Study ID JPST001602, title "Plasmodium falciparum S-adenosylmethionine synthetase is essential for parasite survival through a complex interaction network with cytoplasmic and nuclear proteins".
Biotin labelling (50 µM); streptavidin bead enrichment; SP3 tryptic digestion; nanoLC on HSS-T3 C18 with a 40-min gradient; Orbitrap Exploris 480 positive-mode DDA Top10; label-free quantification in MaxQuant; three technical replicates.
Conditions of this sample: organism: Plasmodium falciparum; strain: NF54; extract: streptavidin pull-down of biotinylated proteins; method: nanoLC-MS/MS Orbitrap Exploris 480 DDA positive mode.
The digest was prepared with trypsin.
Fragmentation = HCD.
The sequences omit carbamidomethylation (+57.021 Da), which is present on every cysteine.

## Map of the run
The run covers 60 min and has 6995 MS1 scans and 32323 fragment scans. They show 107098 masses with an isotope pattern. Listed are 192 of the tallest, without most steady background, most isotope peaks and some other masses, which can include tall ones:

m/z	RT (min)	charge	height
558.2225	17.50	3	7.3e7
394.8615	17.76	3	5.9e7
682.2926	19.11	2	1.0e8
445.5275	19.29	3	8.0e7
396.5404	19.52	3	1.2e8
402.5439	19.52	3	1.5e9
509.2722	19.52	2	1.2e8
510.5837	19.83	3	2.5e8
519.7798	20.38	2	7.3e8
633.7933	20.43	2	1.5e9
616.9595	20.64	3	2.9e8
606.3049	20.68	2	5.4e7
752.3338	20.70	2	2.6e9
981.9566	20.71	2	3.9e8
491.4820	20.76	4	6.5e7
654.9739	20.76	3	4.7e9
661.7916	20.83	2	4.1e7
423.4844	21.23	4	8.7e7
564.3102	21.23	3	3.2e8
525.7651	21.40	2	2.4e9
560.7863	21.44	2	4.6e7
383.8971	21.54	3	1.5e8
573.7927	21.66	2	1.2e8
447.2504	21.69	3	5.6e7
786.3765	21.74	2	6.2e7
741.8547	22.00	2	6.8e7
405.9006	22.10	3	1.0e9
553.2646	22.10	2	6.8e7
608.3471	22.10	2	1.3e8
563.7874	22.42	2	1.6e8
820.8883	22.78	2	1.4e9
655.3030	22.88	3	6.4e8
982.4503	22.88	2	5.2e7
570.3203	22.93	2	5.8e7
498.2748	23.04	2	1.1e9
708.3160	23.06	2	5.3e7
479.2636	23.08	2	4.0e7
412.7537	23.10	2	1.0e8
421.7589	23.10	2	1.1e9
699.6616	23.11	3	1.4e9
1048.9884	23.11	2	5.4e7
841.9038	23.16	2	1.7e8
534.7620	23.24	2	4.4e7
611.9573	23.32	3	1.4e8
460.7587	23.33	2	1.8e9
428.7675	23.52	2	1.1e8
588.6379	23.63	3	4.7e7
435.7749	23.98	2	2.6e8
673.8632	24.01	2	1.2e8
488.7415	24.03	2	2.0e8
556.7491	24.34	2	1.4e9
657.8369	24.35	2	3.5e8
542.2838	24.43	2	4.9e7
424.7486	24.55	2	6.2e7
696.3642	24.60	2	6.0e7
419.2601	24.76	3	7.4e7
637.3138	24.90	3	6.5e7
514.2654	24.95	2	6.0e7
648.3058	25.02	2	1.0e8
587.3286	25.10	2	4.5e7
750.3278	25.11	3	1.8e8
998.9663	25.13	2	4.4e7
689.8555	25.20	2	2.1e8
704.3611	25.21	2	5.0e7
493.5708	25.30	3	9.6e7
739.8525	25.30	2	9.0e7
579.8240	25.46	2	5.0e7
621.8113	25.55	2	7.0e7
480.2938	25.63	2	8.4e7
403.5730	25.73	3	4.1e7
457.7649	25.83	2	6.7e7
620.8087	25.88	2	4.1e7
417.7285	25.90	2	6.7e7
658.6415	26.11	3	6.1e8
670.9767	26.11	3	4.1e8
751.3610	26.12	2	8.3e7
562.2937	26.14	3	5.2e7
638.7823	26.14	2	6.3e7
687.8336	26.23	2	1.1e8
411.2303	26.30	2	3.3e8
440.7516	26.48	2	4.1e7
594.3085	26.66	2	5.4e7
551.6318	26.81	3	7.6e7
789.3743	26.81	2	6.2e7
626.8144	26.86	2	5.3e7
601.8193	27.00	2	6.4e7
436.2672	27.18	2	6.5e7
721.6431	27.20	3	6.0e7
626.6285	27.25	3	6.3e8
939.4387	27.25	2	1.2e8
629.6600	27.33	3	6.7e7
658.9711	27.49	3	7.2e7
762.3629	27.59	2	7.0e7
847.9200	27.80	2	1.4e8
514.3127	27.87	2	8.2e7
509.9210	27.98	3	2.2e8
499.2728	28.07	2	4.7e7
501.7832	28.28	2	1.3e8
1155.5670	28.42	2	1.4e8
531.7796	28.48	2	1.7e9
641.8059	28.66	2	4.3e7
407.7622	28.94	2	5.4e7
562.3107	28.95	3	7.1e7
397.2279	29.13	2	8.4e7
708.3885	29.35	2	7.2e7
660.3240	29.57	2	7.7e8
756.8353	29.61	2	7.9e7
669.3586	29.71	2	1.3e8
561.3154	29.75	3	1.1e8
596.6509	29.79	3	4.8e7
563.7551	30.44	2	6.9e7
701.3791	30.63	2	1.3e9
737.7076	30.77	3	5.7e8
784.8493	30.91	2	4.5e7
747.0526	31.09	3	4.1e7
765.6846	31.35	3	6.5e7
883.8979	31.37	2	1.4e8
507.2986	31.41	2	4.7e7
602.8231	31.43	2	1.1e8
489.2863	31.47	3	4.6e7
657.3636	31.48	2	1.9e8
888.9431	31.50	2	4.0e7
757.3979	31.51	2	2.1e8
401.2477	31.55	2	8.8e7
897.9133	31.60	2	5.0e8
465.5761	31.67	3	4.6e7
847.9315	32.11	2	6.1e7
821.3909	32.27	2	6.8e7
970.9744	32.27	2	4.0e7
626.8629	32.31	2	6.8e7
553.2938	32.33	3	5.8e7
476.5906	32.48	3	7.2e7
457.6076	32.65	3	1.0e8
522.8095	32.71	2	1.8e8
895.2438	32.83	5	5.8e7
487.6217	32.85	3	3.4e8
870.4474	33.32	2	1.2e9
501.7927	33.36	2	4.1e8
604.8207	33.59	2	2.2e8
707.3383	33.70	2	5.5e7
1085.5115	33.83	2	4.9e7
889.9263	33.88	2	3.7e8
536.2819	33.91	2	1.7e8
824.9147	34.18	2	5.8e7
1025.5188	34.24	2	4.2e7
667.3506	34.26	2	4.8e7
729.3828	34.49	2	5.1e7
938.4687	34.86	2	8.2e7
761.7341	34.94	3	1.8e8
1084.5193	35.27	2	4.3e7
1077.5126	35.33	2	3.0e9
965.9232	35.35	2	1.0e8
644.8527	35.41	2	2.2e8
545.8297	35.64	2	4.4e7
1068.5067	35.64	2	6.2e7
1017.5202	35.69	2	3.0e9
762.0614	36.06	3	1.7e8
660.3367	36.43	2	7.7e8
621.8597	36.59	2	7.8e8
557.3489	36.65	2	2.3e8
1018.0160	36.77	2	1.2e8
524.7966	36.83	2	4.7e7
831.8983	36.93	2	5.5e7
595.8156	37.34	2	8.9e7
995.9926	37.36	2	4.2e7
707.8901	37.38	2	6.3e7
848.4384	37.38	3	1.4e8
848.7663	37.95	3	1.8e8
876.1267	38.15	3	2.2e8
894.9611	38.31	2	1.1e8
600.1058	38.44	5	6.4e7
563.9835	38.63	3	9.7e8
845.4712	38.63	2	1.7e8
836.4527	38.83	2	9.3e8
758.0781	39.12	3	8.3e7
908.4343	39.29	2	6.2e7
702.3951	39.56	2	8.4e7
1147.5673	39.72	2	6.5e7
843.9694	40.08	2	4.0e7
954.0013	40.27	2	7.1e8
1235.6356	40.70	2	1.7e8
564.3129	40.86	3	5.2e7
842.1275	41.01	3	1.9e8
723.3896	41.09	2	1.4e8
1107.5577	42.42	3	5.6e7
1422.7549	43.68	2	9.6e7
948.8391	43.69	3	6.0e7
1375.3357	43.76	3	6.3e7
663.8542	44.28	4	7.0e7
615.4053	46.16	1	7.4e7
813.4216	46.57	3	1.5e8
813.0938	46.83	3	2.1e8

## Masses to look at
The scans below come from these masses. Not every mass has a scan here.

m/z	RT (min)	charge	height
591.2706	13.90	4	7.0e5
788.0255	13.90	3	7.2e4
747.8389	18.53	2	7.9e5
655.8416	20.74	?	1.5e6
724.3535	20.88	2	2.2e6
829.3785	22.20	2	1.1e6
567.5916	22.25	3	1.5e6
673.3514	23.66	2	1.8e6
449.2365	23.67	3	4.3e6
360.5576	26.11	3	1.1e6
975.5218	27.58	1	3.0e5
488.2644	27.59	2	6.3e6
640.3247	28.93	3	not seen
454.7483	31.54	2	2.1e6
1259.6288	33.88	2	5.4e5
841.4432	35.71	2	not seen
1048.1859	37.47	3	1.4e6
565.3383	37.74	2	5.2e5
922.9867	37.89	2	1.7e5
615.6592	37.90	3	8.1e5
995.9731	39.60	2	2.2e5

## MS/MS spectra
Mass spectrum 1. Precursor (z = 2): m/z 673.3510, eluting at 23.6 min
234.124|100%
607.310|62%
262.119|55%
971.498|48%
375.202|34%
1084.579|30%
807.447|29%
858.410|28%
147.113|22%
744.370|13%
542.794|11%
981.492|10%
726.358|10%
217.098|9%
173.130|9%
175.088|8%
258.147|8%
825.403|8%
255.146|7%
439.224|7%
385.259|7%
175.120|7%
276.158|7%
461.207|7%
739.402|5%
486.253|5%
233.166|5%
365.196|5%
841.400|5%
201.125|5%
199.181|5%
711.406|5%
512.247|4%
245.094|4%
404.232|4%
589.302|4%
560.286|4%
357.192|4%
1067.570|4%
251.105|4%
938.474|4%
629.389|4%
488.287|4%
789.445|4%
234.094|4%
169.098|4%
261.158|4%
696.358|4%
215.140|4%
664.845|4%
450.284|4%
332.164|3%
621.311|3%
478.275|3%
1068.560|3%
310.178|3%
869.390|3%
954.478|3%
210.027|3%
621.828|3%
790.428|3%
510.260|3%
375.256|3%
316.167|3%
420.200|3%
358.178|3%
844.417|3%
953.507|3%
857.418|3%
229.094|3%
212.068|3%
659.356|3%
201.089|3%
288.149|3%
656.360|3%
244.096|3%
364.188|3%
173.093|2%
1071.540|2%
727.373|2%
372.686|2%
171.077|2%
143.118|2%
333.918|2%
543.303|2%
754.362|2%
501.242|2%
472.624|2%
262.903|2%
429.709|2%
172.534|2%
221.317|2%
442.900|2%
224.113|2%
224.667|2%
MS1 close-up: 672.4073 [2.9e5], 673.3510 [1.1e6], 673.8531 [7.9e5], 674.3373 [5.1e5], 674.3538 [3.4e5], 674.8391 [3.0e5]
Sequence: NFILNHPAYEK (confidence 0.99)
Explained peaks:
- 147.113: y1
- 169.098: internal PA
- 233.166: internal FI-28
- 234.124: a2
- 245.094: b2-17
- 258.147: y2-18
- 261.158: internal FI
- 262.119: b2
- 276.158: y2
- 357.192: b3-18
- 358.178: b3-17
- 365.196: internal LNH
- 372.686: y6^2
- 375.202: b3
- 420.200: internal NHPA
- 429.709: y7^2
- 439.224: y3
- 461.207: internal PAYE
- 478.275: internal ILNH
- 486.253: y8^2
- 488.287: b4
- 510.260: y4
- 542.794: y9^2
- 589.302: y5-18
- 607.310: y5
- 664.845: p-17^2
- 726.358: y6-18
- 744.370: y6
- 858.410: y7
- 954.478: y8-17
- 971.498: y8
- 1084.579: y9

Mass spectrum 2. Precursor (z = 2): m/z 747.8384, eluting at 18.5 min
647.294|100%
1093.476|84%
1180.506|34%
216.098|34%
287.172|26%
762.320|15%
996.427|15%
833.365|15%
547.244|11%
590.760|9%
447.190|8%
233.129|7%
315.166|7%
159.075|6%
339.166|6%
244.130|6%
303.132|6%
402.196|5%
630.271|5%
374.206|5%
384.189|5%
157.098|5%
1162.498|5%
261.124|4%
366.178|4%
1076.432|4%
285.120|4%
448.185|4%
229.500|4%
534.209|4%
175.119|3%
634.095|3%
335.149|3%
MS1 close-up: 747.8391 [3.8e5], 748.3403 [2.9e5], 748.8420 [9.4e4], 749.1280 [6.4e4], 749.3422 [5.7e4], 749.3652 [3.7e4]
Sequence: no confident match

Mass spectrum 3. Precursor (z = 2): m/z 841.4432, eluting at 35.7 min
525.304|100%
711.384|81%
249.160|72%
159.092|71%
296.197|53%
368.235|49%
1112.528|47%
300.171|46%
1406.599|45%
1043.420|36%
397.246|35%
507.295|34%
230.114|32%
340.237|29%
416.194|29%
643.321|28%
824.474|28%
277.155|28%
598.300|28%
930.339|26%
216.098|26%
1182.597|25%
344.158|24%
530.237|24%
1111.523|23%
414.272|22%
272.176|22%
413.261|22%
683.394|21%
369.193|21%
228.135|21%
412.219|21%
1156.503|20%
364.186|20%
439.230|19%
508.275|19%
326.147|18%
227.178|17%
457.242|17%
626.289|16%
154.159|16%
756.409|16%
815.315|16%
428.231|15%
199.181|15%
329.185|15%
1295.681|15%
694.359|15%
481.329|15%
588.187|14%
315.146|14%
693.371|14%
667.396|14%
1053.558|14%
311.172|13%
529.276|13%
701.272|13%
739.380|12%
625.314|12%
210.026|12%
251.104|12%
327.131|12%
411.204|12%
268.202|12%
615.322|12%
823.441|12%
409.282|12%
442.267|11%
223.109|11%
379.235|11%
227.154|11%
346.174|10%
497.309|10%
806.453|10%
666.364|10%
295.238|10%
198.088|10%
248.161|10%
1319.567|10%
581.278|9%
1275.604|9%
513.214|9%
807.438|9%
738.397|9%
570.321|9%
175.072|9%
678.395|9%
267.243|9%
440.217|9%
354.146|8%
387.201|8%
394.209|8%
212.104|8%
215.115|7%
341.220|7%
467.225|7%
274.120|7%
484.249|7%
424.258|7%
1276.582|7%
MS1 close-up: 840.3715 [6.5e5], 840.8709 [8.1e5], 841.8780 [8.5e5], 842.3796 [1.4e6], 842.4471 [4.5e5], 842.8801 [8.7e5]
Sequence: LSWLENTNYSLITK (confidence 0.90)
Explained peaks:
- 159.092: immonium W
- 248.161: y2
- 369.193: b3-18
- 387.201: b3
- 1053.558: y9
- 1182.597: y10
- 1295.681: y11

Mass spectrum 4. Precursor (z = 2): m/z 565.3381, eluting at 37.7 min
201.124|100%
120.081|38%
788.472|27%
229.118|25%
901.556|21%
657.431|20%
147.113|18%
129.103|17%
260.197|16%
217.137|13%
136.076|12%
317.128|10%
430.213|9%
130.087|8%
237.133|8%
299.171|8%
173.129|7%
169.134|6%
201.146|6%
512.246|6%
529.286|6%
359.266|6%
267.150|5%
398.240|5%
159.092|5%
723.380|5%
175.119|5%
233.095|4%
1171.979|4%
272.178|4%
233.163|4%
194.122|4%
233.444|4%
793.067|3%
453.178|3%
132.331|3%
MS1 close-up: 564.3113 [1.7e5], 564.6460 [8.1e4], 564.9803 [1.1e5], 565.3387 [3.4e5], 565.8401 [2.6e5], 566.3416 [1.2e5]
Sequence: DIIMNALVLK (confidence 0.99)
Explained peaks:
- 129.103: y1-18
- 130.087: y1-17
- 147.113: y1
- 201.124: a2
- 229.118: b2
- 260.197: y2
- 299.171: internal NAL
- 317.128: internal MNA
- 359.266: y3
- 398.240: internal NALV
- 430.213: internal IMNA
- 657.431: y6
- 788.472: y7
- 901.556: y8

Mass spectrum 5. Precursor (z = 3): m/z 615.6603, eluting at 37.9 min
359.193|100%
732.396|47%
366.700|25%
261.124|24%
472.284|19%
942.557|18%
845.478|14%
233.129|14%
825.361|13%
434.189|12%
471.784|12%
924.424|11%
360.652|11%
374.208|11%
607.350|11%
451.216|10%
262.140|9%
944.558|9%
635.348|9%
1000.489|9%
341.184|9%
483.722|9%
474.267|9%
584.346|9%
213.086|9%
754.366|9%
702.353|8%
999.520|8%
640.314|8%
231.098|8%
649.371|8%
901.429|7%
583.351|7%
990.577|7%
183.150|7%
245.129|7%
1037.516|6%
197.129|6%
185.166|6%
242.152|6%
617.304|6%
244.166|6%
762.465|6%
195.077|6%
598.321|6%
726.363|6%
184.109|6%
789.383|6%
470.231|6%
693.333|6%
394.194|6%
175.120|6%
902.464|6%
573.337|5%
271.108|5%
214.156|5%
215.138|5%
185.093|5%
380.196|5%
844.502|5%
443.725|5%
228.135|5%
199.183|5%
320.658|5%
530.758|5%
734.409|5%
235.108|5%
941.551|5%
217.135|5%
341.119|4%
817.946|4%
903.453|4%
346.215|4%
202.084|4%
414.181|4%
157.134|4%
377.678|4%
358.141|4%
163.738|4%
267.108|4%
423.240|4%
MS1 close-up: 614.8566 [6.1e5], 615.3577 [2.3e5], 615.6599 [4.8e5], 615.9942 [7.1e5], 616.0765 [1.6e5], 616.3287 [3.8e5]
Sequence: NPYLEHFVLPYIPDK (confidence 0.99)
Explained peaks:
- 184.109: a2
- 185.093: internal PD-28
- 195.077: b2-17
- 213.086: internal PD
- 233.129: internal PY-28
- 261.124: internal PY
- 262.140: y2
- 267.108: internal EH
- 341.184: y3-18
- 358.141: b3-17
- 359.193: y3
- 366.700: y6^2
- 374.208: internal PYL
- 377.678: b6^2
- 380.196: internal LEH
- 414.181: internal EHF
- 423.240: y7^2
- 451.216: b7^2
- 470.231: b4-18
- 472.284: y4
- 617.304: b5
- 635.348: y5
- 640.314: internal PYLEH
- 726.363: a6
- 732.396: y6
- 754.366: b6
- 845.478: y7
- 901.429: b7
- 944.558: y8
- 1000.489: b8

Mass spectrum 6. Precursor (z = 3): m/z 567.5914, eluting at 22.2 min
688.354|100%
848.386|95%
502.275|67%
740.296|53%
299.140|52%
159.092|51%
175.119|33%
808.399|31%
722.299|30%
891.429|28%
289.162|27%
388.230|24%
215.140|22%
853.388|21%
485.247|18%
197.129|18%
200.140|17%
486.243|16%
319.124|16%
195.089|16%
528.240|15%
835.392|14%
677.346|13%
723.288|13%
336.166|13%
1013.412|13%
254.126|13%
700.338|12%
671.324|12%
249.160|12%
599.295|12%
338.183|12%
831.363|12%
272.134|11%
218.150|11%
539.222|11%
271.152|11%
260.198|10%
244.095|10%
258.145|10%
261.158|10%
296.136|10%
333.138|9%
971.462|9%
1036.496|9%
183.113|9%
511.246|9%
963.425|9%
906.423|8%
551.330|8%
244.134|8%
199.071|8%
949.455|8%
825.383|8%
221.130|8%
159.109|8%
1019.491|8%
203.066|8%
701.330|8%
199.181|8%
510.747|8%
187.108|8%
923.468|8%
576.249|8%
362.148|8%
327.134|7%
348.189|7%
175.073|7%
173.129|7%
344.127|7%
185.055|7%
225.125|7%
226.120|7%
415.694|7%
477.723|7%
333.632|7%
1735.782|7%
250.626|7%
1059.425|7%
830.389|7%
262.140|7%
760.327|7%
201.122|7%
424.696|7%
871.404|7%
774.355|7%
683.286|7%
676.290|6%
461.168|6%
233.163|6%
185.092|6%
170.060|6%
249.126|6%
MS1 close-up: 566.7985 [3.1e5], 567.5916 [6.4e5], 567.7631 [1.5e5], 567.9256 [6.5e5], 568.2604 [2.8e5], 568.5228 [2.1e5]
Sequence: GHTNEGSGLCWNVNR (confidence 0.99)
Explained peaks:
- 159.092: immonium W
- 175.119: y1
- 195.089: b2
- 244.095: internal NE
- 258.145: internal SGL
- 271.152: y2-18
- 272.134: y2-17
- 289.162: y2
- 296.136: b3
- 333.138: b7-18^2
- 333.632: b7-17^2
- 336.166: y5-17^2
- 388.230: y3
- 424.696: y6^2
- 485.247: y4-17
- 502.275: y4
- 539.222: b5
- 671.324: y5-17
- 688.354: y5
- 740.296: b8
- 825.383: a9
- 831.363: y6-17
- 848.386: y6
- 853.388: b9
- 1013.412: b10

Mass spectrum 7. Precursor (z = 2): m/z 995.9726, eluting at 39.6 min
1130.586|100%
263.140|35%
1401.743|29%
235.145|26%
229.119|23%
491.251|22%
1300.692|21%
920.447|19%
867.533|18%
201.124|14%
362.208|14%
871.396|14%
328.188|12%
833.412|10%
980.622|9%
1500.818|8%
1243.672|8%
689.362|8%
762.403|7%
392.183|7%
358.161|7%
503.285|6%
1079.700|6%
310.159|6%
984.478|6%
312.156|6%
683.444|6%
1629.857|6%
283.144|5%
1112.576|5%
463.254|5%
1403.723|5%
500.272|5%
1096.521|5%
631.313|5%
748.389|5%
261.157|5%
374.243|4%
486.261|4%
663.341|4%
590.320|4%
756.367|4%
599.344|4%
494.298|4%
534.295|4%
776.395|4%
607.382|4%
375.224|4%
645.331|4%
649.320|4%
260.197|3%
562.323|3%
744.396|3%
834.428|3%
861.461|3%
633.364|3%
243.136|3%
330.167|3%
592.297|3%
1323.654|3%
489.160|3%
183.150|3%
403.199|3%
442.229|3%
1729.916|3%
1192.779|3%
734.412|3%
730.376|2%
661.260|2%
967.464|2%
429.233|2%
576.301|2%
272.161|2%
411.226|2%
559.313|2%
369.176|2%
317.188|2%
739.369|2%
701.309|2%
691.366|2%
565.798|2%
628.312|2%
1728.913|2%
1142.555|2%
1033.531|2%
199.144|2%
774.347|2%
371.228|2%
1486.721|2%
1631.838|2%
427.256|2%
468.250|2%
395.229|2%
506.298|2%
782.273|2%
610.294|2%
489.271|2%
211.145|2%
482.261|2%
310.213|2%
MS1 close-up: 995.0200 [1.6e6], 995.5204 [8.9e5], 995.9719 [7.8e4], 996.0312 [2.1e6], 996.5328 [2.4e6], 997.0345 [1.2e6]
Sequence: DIEFYNIEDLYINDSK (confidence 0.90)
Explained peaks:
- 201.124: a2
- 229.119: b2
- 330.167: a3
- 358.161: b3
- 576.301: y5
- 739.369: y6
- 834.428: y7-18
- 967.464: y8
- 1096.521: y9
- 1323.654: y11
- 1486.721: y12

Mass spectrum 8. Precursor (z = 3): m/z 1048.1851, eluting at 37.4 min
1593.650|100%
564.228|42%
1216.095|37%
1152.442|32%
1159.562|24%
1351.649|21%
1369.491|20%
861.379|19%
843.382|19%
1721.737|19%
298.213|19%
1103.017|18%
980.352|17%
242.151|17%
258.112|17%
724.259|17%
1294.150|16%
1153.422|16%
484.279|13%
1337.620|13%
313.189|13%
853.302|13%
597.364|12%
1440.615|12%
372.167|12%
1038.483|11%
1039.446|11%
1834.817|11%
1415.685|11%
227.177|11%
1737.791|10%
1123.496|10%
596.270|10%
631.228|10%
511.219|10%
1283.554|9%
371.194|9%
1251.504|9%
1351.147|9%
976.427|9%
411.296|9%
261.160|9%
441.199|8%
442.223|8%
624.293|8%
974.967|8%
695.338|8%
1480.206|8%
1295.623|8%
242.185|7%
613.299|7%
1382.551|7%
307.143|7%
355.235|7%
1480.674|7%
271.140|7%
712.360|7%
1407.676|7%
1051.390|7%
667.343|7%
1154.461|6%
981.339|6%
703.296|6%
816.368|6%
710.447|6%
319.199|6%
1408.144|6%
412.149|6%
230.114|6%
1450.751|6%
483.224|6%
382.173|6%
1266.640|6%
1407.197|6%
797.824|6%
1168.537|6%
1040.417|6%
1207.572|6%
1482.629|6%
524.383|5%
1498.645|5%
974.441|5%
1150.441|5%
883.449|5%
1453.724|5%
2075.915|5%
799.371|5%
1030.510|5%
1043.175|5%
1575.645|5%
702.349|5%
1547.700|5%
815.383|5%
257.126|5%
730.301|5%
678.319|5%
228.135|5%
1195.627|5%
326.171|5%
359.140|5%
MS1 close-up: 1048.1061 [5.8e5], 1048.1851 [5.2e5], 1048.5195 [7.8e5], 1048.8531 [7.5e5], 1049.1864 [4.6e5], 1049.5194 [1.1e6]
Sequence: no peptide assigned

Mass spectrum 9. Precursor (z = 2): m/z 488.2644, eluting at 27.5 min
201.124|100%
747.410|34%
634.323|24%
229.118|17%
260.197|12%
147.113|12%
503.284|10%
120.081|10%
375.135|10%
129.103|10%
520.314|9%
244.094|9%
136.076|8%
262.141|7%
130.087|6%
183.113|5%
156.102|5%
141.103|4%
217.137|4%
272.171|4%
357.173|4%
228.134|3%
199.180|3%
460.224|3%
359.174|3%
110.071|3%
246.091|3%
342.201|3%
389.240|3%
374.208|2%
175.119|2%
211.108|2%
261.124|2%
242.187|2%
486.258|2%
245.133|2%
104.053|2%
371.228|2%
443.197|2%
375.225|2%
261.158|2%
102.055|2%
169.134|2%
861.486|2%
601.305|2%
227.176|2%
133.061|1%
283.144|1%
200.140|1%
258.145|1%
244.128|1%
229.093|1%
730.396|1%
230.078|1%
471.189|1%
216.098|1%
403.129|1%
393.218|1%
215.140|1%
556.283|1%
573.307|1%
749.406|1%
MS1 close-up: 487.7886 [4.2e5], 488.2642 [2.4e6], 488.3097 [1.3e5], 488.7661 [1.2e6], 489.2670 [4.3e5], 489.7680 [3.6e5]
Sequence: DIIMNEIK (confidence 0.99)
Explained peaks:
- 102.055: immonium E
- 104.053: immonium M
- 129.103: y1-18
- 130.087: y1-17
- 147.113: y1
- 199.180: internal II-28
- 201.124: a2
- 211.108: b2-18
- 216.098: internal NE-28
- 217.137: internal IM-28
- 227.176: internal II
- 229.118: b2
- 242.187: y2-18
- 244.094: internal NE
- 245.133: internal IM
- 246.091: internal MN
- 260.197: y2
- 342.201: b3
- 359.174: internal IMN
- 371.228: y3-18
- 374.208: y6^2
- 375.135: internal MNE
- 389.240: y3
- 486.258: y4-17
- 503.284: y4
- 634.323: y5
- 747.410: y6

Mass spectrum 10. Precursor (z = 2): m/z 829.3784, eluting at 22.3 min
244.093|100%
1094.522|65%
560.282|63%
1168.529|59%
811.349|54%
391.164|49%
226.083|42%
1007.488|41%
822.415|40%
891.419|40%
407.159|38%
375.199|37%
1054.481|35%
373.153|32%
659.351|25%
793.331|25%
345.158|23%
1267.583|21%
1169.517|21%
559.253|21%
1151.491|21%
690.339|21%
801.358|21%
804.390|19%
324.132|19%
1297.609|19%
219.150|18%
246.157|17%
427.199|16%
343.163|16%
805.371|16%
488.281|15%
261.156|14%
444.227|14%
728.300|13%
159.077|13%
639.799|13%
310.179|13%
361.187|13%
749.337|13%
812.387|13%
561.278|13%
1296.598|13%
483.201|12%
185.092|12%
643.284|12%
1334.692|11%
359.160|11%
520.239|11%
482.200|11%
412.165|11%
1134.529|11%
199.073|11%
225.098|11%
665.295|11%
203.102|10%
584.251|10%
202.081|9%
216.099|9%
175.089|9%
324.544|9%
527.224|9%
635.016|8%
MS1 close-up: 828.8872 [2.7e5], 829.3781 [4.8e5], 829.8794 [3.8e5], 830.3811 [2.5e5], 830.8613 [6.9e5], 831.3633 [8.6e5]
Sequence: ENFVNYSNSDINNK (confidence 0.99)
Explained peaks:
- 216.099: a2
- 226.083: b2-18
- 244.093: b2
- 261.156: y2
- 343.163: internal DIN
- 361.187: internal NFV
- 373.153: b3-18
- 375.199: y3
- 391.164: b3
- 488.281: y4
- 690.339: y6
- 749.337: b6-18
- 804.390: y7
- 891.419: y8
- 1054.481: y9
- 1151.491: y10-17
- 1168.529: y10
- 1267.583: y11

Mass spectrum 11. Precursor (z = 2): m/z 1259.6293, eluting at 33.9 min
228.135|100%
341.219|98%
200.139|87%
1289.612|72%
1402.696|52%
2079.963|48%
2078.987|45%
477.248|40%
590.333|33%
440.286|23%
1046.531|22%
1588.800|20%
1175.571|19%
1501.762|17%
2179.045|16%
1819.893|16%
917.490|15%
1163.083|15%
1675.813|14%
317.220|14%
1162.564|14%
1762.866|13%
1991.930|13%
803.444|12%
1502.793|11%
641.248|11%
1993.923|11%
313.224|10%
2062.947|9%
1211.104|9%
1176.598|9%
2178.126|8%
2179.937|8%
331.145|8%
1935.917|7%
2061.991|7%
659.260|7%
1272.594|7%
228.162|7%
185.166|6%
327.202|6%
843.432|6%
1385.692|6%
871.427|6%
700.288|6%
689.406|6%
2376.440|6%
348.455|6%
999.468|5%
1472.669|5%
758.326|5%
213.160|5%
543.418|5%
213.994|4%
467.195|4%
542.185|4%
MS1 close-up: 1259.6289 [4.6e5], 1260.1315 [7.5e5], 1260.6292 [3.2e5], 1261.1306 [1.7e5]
Sequence: NILVSGDGSSSVINEENNVICGIK (confidence 0.99)
Explained peaks:
- 185.166: internal LV-28
- 200.139: a2
- 213.160: internal LV
- 228.135: b2
- 313.224: a3
- 317.220: y3
- 327.202: internal VIN
- 331.145: internal ICG
- 341.219: b3
- 440.286: b4
- 477.248: y4
- 590.333: y5
- 689.406: y6
- 803.444: y7
- 843.432: b9
- 917.490: y8
- 999.468: b11-18
- 1046.531: y9
- 1175.571: y10
- 1272.594: y11-17
- 1289.612: y11
- 1385.692: y12-17
- 1402.696: y12
- 1501.762: y13
- 1588.800: y14
- 1675.813: y15
- 1762.866: y16
- 1819.893: y17
- 1991.930: y19
- 2078.987: y20

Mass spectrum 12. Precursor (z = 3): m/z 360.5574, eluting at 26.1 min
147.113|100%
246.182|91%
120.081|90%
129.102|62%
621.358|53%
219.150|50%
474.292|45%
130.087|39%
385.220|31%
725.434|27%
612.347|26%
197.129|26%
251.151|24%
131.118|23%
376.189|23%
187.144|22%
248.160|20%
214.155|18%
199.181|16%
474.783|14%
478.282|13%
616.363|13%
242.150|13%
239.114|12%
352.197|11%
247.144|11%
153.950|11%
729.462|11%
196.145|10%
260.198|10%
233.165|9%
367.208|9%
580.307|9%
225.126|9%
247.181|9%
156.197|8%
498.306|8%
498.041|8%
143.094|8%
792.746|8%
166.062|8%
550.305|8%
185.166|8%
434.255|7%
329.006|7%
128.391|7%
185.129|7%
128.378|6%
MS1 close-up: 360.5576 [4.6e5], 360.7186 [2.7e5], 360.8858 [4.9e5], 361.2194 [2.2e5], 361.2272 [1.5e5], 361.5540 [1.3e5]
Sequence: IQILNIHTK (confidence 0.99)
Explained peaks:
- 129.102: y1-18
- 130.087: y1-17
- 147.113: y1
- 214.155: a2
- 225.126: b2-17
- 242.150: b2
- 248.160: y2
- 352.197: internal IHT
- 367.208: y3-18
- 385.220: y3
- 474.783: y8-18^2
- 498.306: y4
- 612.347: y5
- 725.434: y6

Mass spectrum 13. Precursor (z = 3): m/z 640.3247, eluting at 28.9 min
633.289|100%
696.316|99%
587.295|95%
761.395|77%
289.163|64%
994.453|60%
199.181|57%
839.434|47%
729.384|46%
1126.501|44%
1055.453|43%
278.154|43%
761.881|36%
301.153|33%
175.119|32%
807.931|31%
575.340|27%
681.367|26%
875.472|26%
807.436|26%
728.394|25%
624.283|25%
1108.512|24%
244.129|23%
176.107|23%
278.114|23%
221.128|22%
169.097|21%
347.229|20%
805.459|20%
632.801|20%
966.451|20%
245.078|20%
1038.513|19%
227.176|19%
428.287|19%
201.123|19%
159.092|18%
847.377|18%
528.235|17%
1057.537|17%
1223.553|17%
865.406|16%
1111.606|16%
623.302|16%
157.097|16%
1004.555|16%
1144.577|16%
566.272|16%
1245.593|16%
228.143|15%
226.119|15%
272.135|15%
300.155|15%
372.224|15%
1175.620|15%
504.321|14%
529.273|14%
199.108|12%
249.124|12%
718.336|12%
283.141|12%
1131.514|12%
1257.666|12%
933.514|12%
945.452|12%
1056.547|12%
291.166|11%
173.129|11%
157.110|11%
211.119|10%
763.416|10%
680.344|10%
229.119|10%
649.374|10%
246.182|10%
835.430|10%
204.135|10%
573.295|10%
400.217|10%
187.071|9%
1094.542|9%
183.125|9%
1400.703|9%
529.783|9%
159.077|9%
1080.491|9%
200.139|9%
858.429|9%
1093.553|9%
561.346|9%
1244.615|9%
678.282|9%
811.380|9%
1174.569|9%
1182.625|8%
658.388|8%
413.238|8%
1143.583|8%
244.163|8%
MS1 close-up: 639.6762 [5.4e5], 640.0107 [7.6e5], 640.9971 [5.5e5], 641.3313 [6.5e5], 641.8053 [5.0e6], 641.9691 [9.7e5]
Sequence: none found

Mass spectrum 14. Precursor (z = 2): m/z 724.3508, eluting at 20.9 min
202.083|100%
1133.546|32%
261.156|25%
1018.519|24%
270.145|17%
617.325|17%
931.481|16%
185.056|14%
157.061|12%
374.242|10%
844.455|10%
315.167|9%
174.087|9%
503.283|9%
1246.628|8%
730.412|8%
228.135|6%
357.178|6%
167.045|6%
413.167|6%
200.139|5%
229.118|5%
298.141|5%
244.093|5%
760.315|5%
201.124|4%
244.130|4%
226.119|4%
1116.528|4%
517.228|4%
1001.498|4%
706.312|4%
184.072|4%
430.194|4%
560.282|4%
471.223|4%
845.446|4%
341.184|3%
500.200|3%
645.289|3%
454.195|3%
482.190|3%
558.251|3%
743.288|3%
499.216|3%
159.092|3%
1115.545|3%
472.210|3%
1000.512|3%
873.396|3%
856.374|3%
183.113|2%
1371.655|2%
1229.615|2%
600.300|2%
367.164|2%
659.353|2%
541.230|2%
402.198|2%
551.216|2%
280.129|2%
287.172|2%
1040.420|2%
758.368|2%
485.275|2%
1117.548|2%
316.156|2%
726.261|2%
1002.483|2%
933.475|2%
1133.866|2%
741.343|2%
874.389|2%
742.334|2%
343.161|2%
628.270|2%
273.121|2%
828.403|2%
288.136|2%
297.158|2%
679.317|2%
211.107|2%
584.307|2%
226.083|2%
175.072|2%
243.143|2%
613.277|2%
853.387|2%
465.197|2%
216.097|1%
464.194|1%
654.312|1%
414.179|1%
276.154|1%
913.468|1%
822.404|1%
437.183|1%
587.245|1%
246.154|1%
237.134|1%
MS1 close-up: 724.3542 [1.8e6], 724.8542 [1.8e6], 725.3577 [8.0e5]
Sequence: SNLDSSNLNEINK (confidence 0.90)
Explained peaks:
- 157.061: internal SS-18
- 174.087: a2
- 175.072: internal SS
- 184.072: b2-18
- 185.056: b2-17
- 200.139: internal NL-28
- 201.124: internal LD-28
- 202.083: b2
- 216.097: internal NE-28
- 226.083: internal NE-18
- 228.135: internal NL
- 229.118: internal LD
- 244.093: internal NE
- 244.130: y2-17
- 261.156: y2
- 287.172: a3
- 297.158: b3-18
- 298.141: b3-17
- 315.167: b3
- 343.161: internal NLD
- 357.178: internal LNE
- 374.242: y3
- 402.198: a4
- 413.167: b4-17
- 430.194: b4
- 471.223: internal NLNE
- 485.275: y4-18
- 499.216: b5-18
- 500.200: b5-17
- 503.283: y4
- 517.228: b5
- 600.300: y5-17
- 617.325: y5
- 730.412: y6
- 844.455: y7
- 913.468: y8-18
- 931.481: y8
- 1000.512: y9-18
- 1001.498: y9-17
- 1018.519: y9
- 1115.545: y10-18
- 1116.528: y10-17
- 1133.546: y10
- 1229.615: y11-17
- 1246.628: y11

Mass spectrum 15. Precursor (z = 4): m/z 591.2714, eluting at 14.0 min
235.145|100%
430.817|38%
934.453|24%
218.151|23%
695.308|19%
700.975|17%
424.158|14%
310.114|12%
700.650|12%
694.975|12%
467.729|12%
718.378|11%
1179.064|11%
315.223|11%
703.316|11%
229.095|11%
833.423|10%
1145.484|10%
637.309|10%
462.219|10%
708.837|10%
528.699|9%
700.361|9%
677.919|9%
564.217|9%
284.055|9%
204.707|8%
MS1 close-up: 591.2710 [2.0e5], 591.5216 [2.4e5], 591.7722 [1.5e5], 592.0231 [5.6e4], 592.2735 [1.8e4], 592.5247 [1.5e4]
Sequence: YVGDHNSAINNNETDQKDEAK (confidence 0.90)
Explained peaks:
- 218.151: y2
- 229.095: internal NN
- 235.145: a2
- 310.114: internal GDH
- 424.158: internal GDHN
- 462.219: y4
- 467.729: y8^2
- 700.361: y6-18
- 700.650: y19^3
- 703.316: y12^2
- 718.378: y6
- 934.453: y8

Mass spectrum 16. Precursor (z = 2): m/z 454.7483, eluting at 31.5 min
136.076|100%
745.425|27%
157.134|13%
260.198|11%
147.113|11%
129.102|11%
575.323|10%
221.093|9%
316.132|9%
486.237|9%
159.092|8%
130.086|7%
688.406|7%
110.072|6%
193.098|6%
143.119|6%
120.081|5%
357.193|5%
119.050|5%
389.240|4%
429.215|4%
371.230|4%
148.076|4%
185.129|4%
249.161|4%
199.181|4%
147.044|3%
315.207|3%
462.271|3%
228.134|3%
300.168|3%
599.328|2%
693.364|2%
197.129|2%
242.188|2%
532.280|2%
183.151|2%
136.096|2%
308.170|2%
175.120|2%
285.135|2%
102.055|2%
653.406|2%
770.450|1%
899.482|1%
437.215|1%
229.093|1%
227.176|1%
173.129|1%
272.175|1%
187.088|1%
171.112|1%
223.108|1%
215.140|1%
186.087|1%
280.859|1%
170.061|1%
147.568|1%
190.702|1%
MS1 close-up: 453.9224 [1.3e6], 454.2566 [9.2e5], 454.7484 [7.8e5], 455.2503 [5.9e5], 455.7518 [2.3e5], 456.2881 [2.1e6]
Sequence: YGLWEIK (confidence 0.99)
Explained peaks:
- 102.055: immonium E
- 129.102: y1-18
- 130.086: y1-17
- 136.076: immonium Y
- 143.119: internal GL-28
- 147.113: y1
- 159.092: immonium W
- 171.112: internal GL
- 193.098: a2
- 221.093: b2
- 242.188: y2-18
- 260.198: y2
- 316.132: internal WE
- 357.193: internal GLW
- 371.230: y3-18
- 389.240: y3
- 429.215: internal LWE
- 486.237: internal GLWE
- 575.323: y4
- 688.406: y5
- 745.425: y6

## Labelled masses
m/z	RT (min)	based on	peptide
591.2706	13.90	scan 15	YVGDHNSAINNNETDQKDEAK
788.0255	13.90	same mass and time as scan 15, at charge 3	YVGDHNSAINNNETDQKDEAK
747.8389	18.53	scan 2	unassigned
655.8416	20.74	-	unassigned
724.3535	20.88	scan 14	SNLDSSNLNEINK
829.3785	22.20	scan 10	ENFVNYSNSDINNK
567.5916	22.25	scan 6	GHTNEGSGLCWNVNR
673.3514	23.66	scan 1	NFILNHPAYEK
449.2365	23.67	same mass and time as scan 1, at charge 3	NFILNHPAYEK
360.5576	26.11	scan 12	IQILNIHTK
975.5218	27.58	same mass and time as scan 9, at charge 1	DIIMNEIK
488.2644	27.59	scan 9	DIIMNEIK
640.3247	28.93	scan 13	unassigned
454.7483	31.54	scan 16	YGLWEIK
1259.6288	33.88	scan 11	NILVSGDGSSSVINEENNVICGIK
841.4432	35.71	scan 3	LSWLENTNYSLITK
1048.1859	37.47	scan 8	unassigned
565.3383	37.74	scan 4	DIIMNALVLK
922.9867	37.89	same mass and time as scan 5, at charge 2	NPYLEHFVLPYIPDK
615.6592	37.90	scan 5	NPYLEHFVLPYIPDK
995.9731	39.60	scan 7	DIEFYNIEDLYINDSK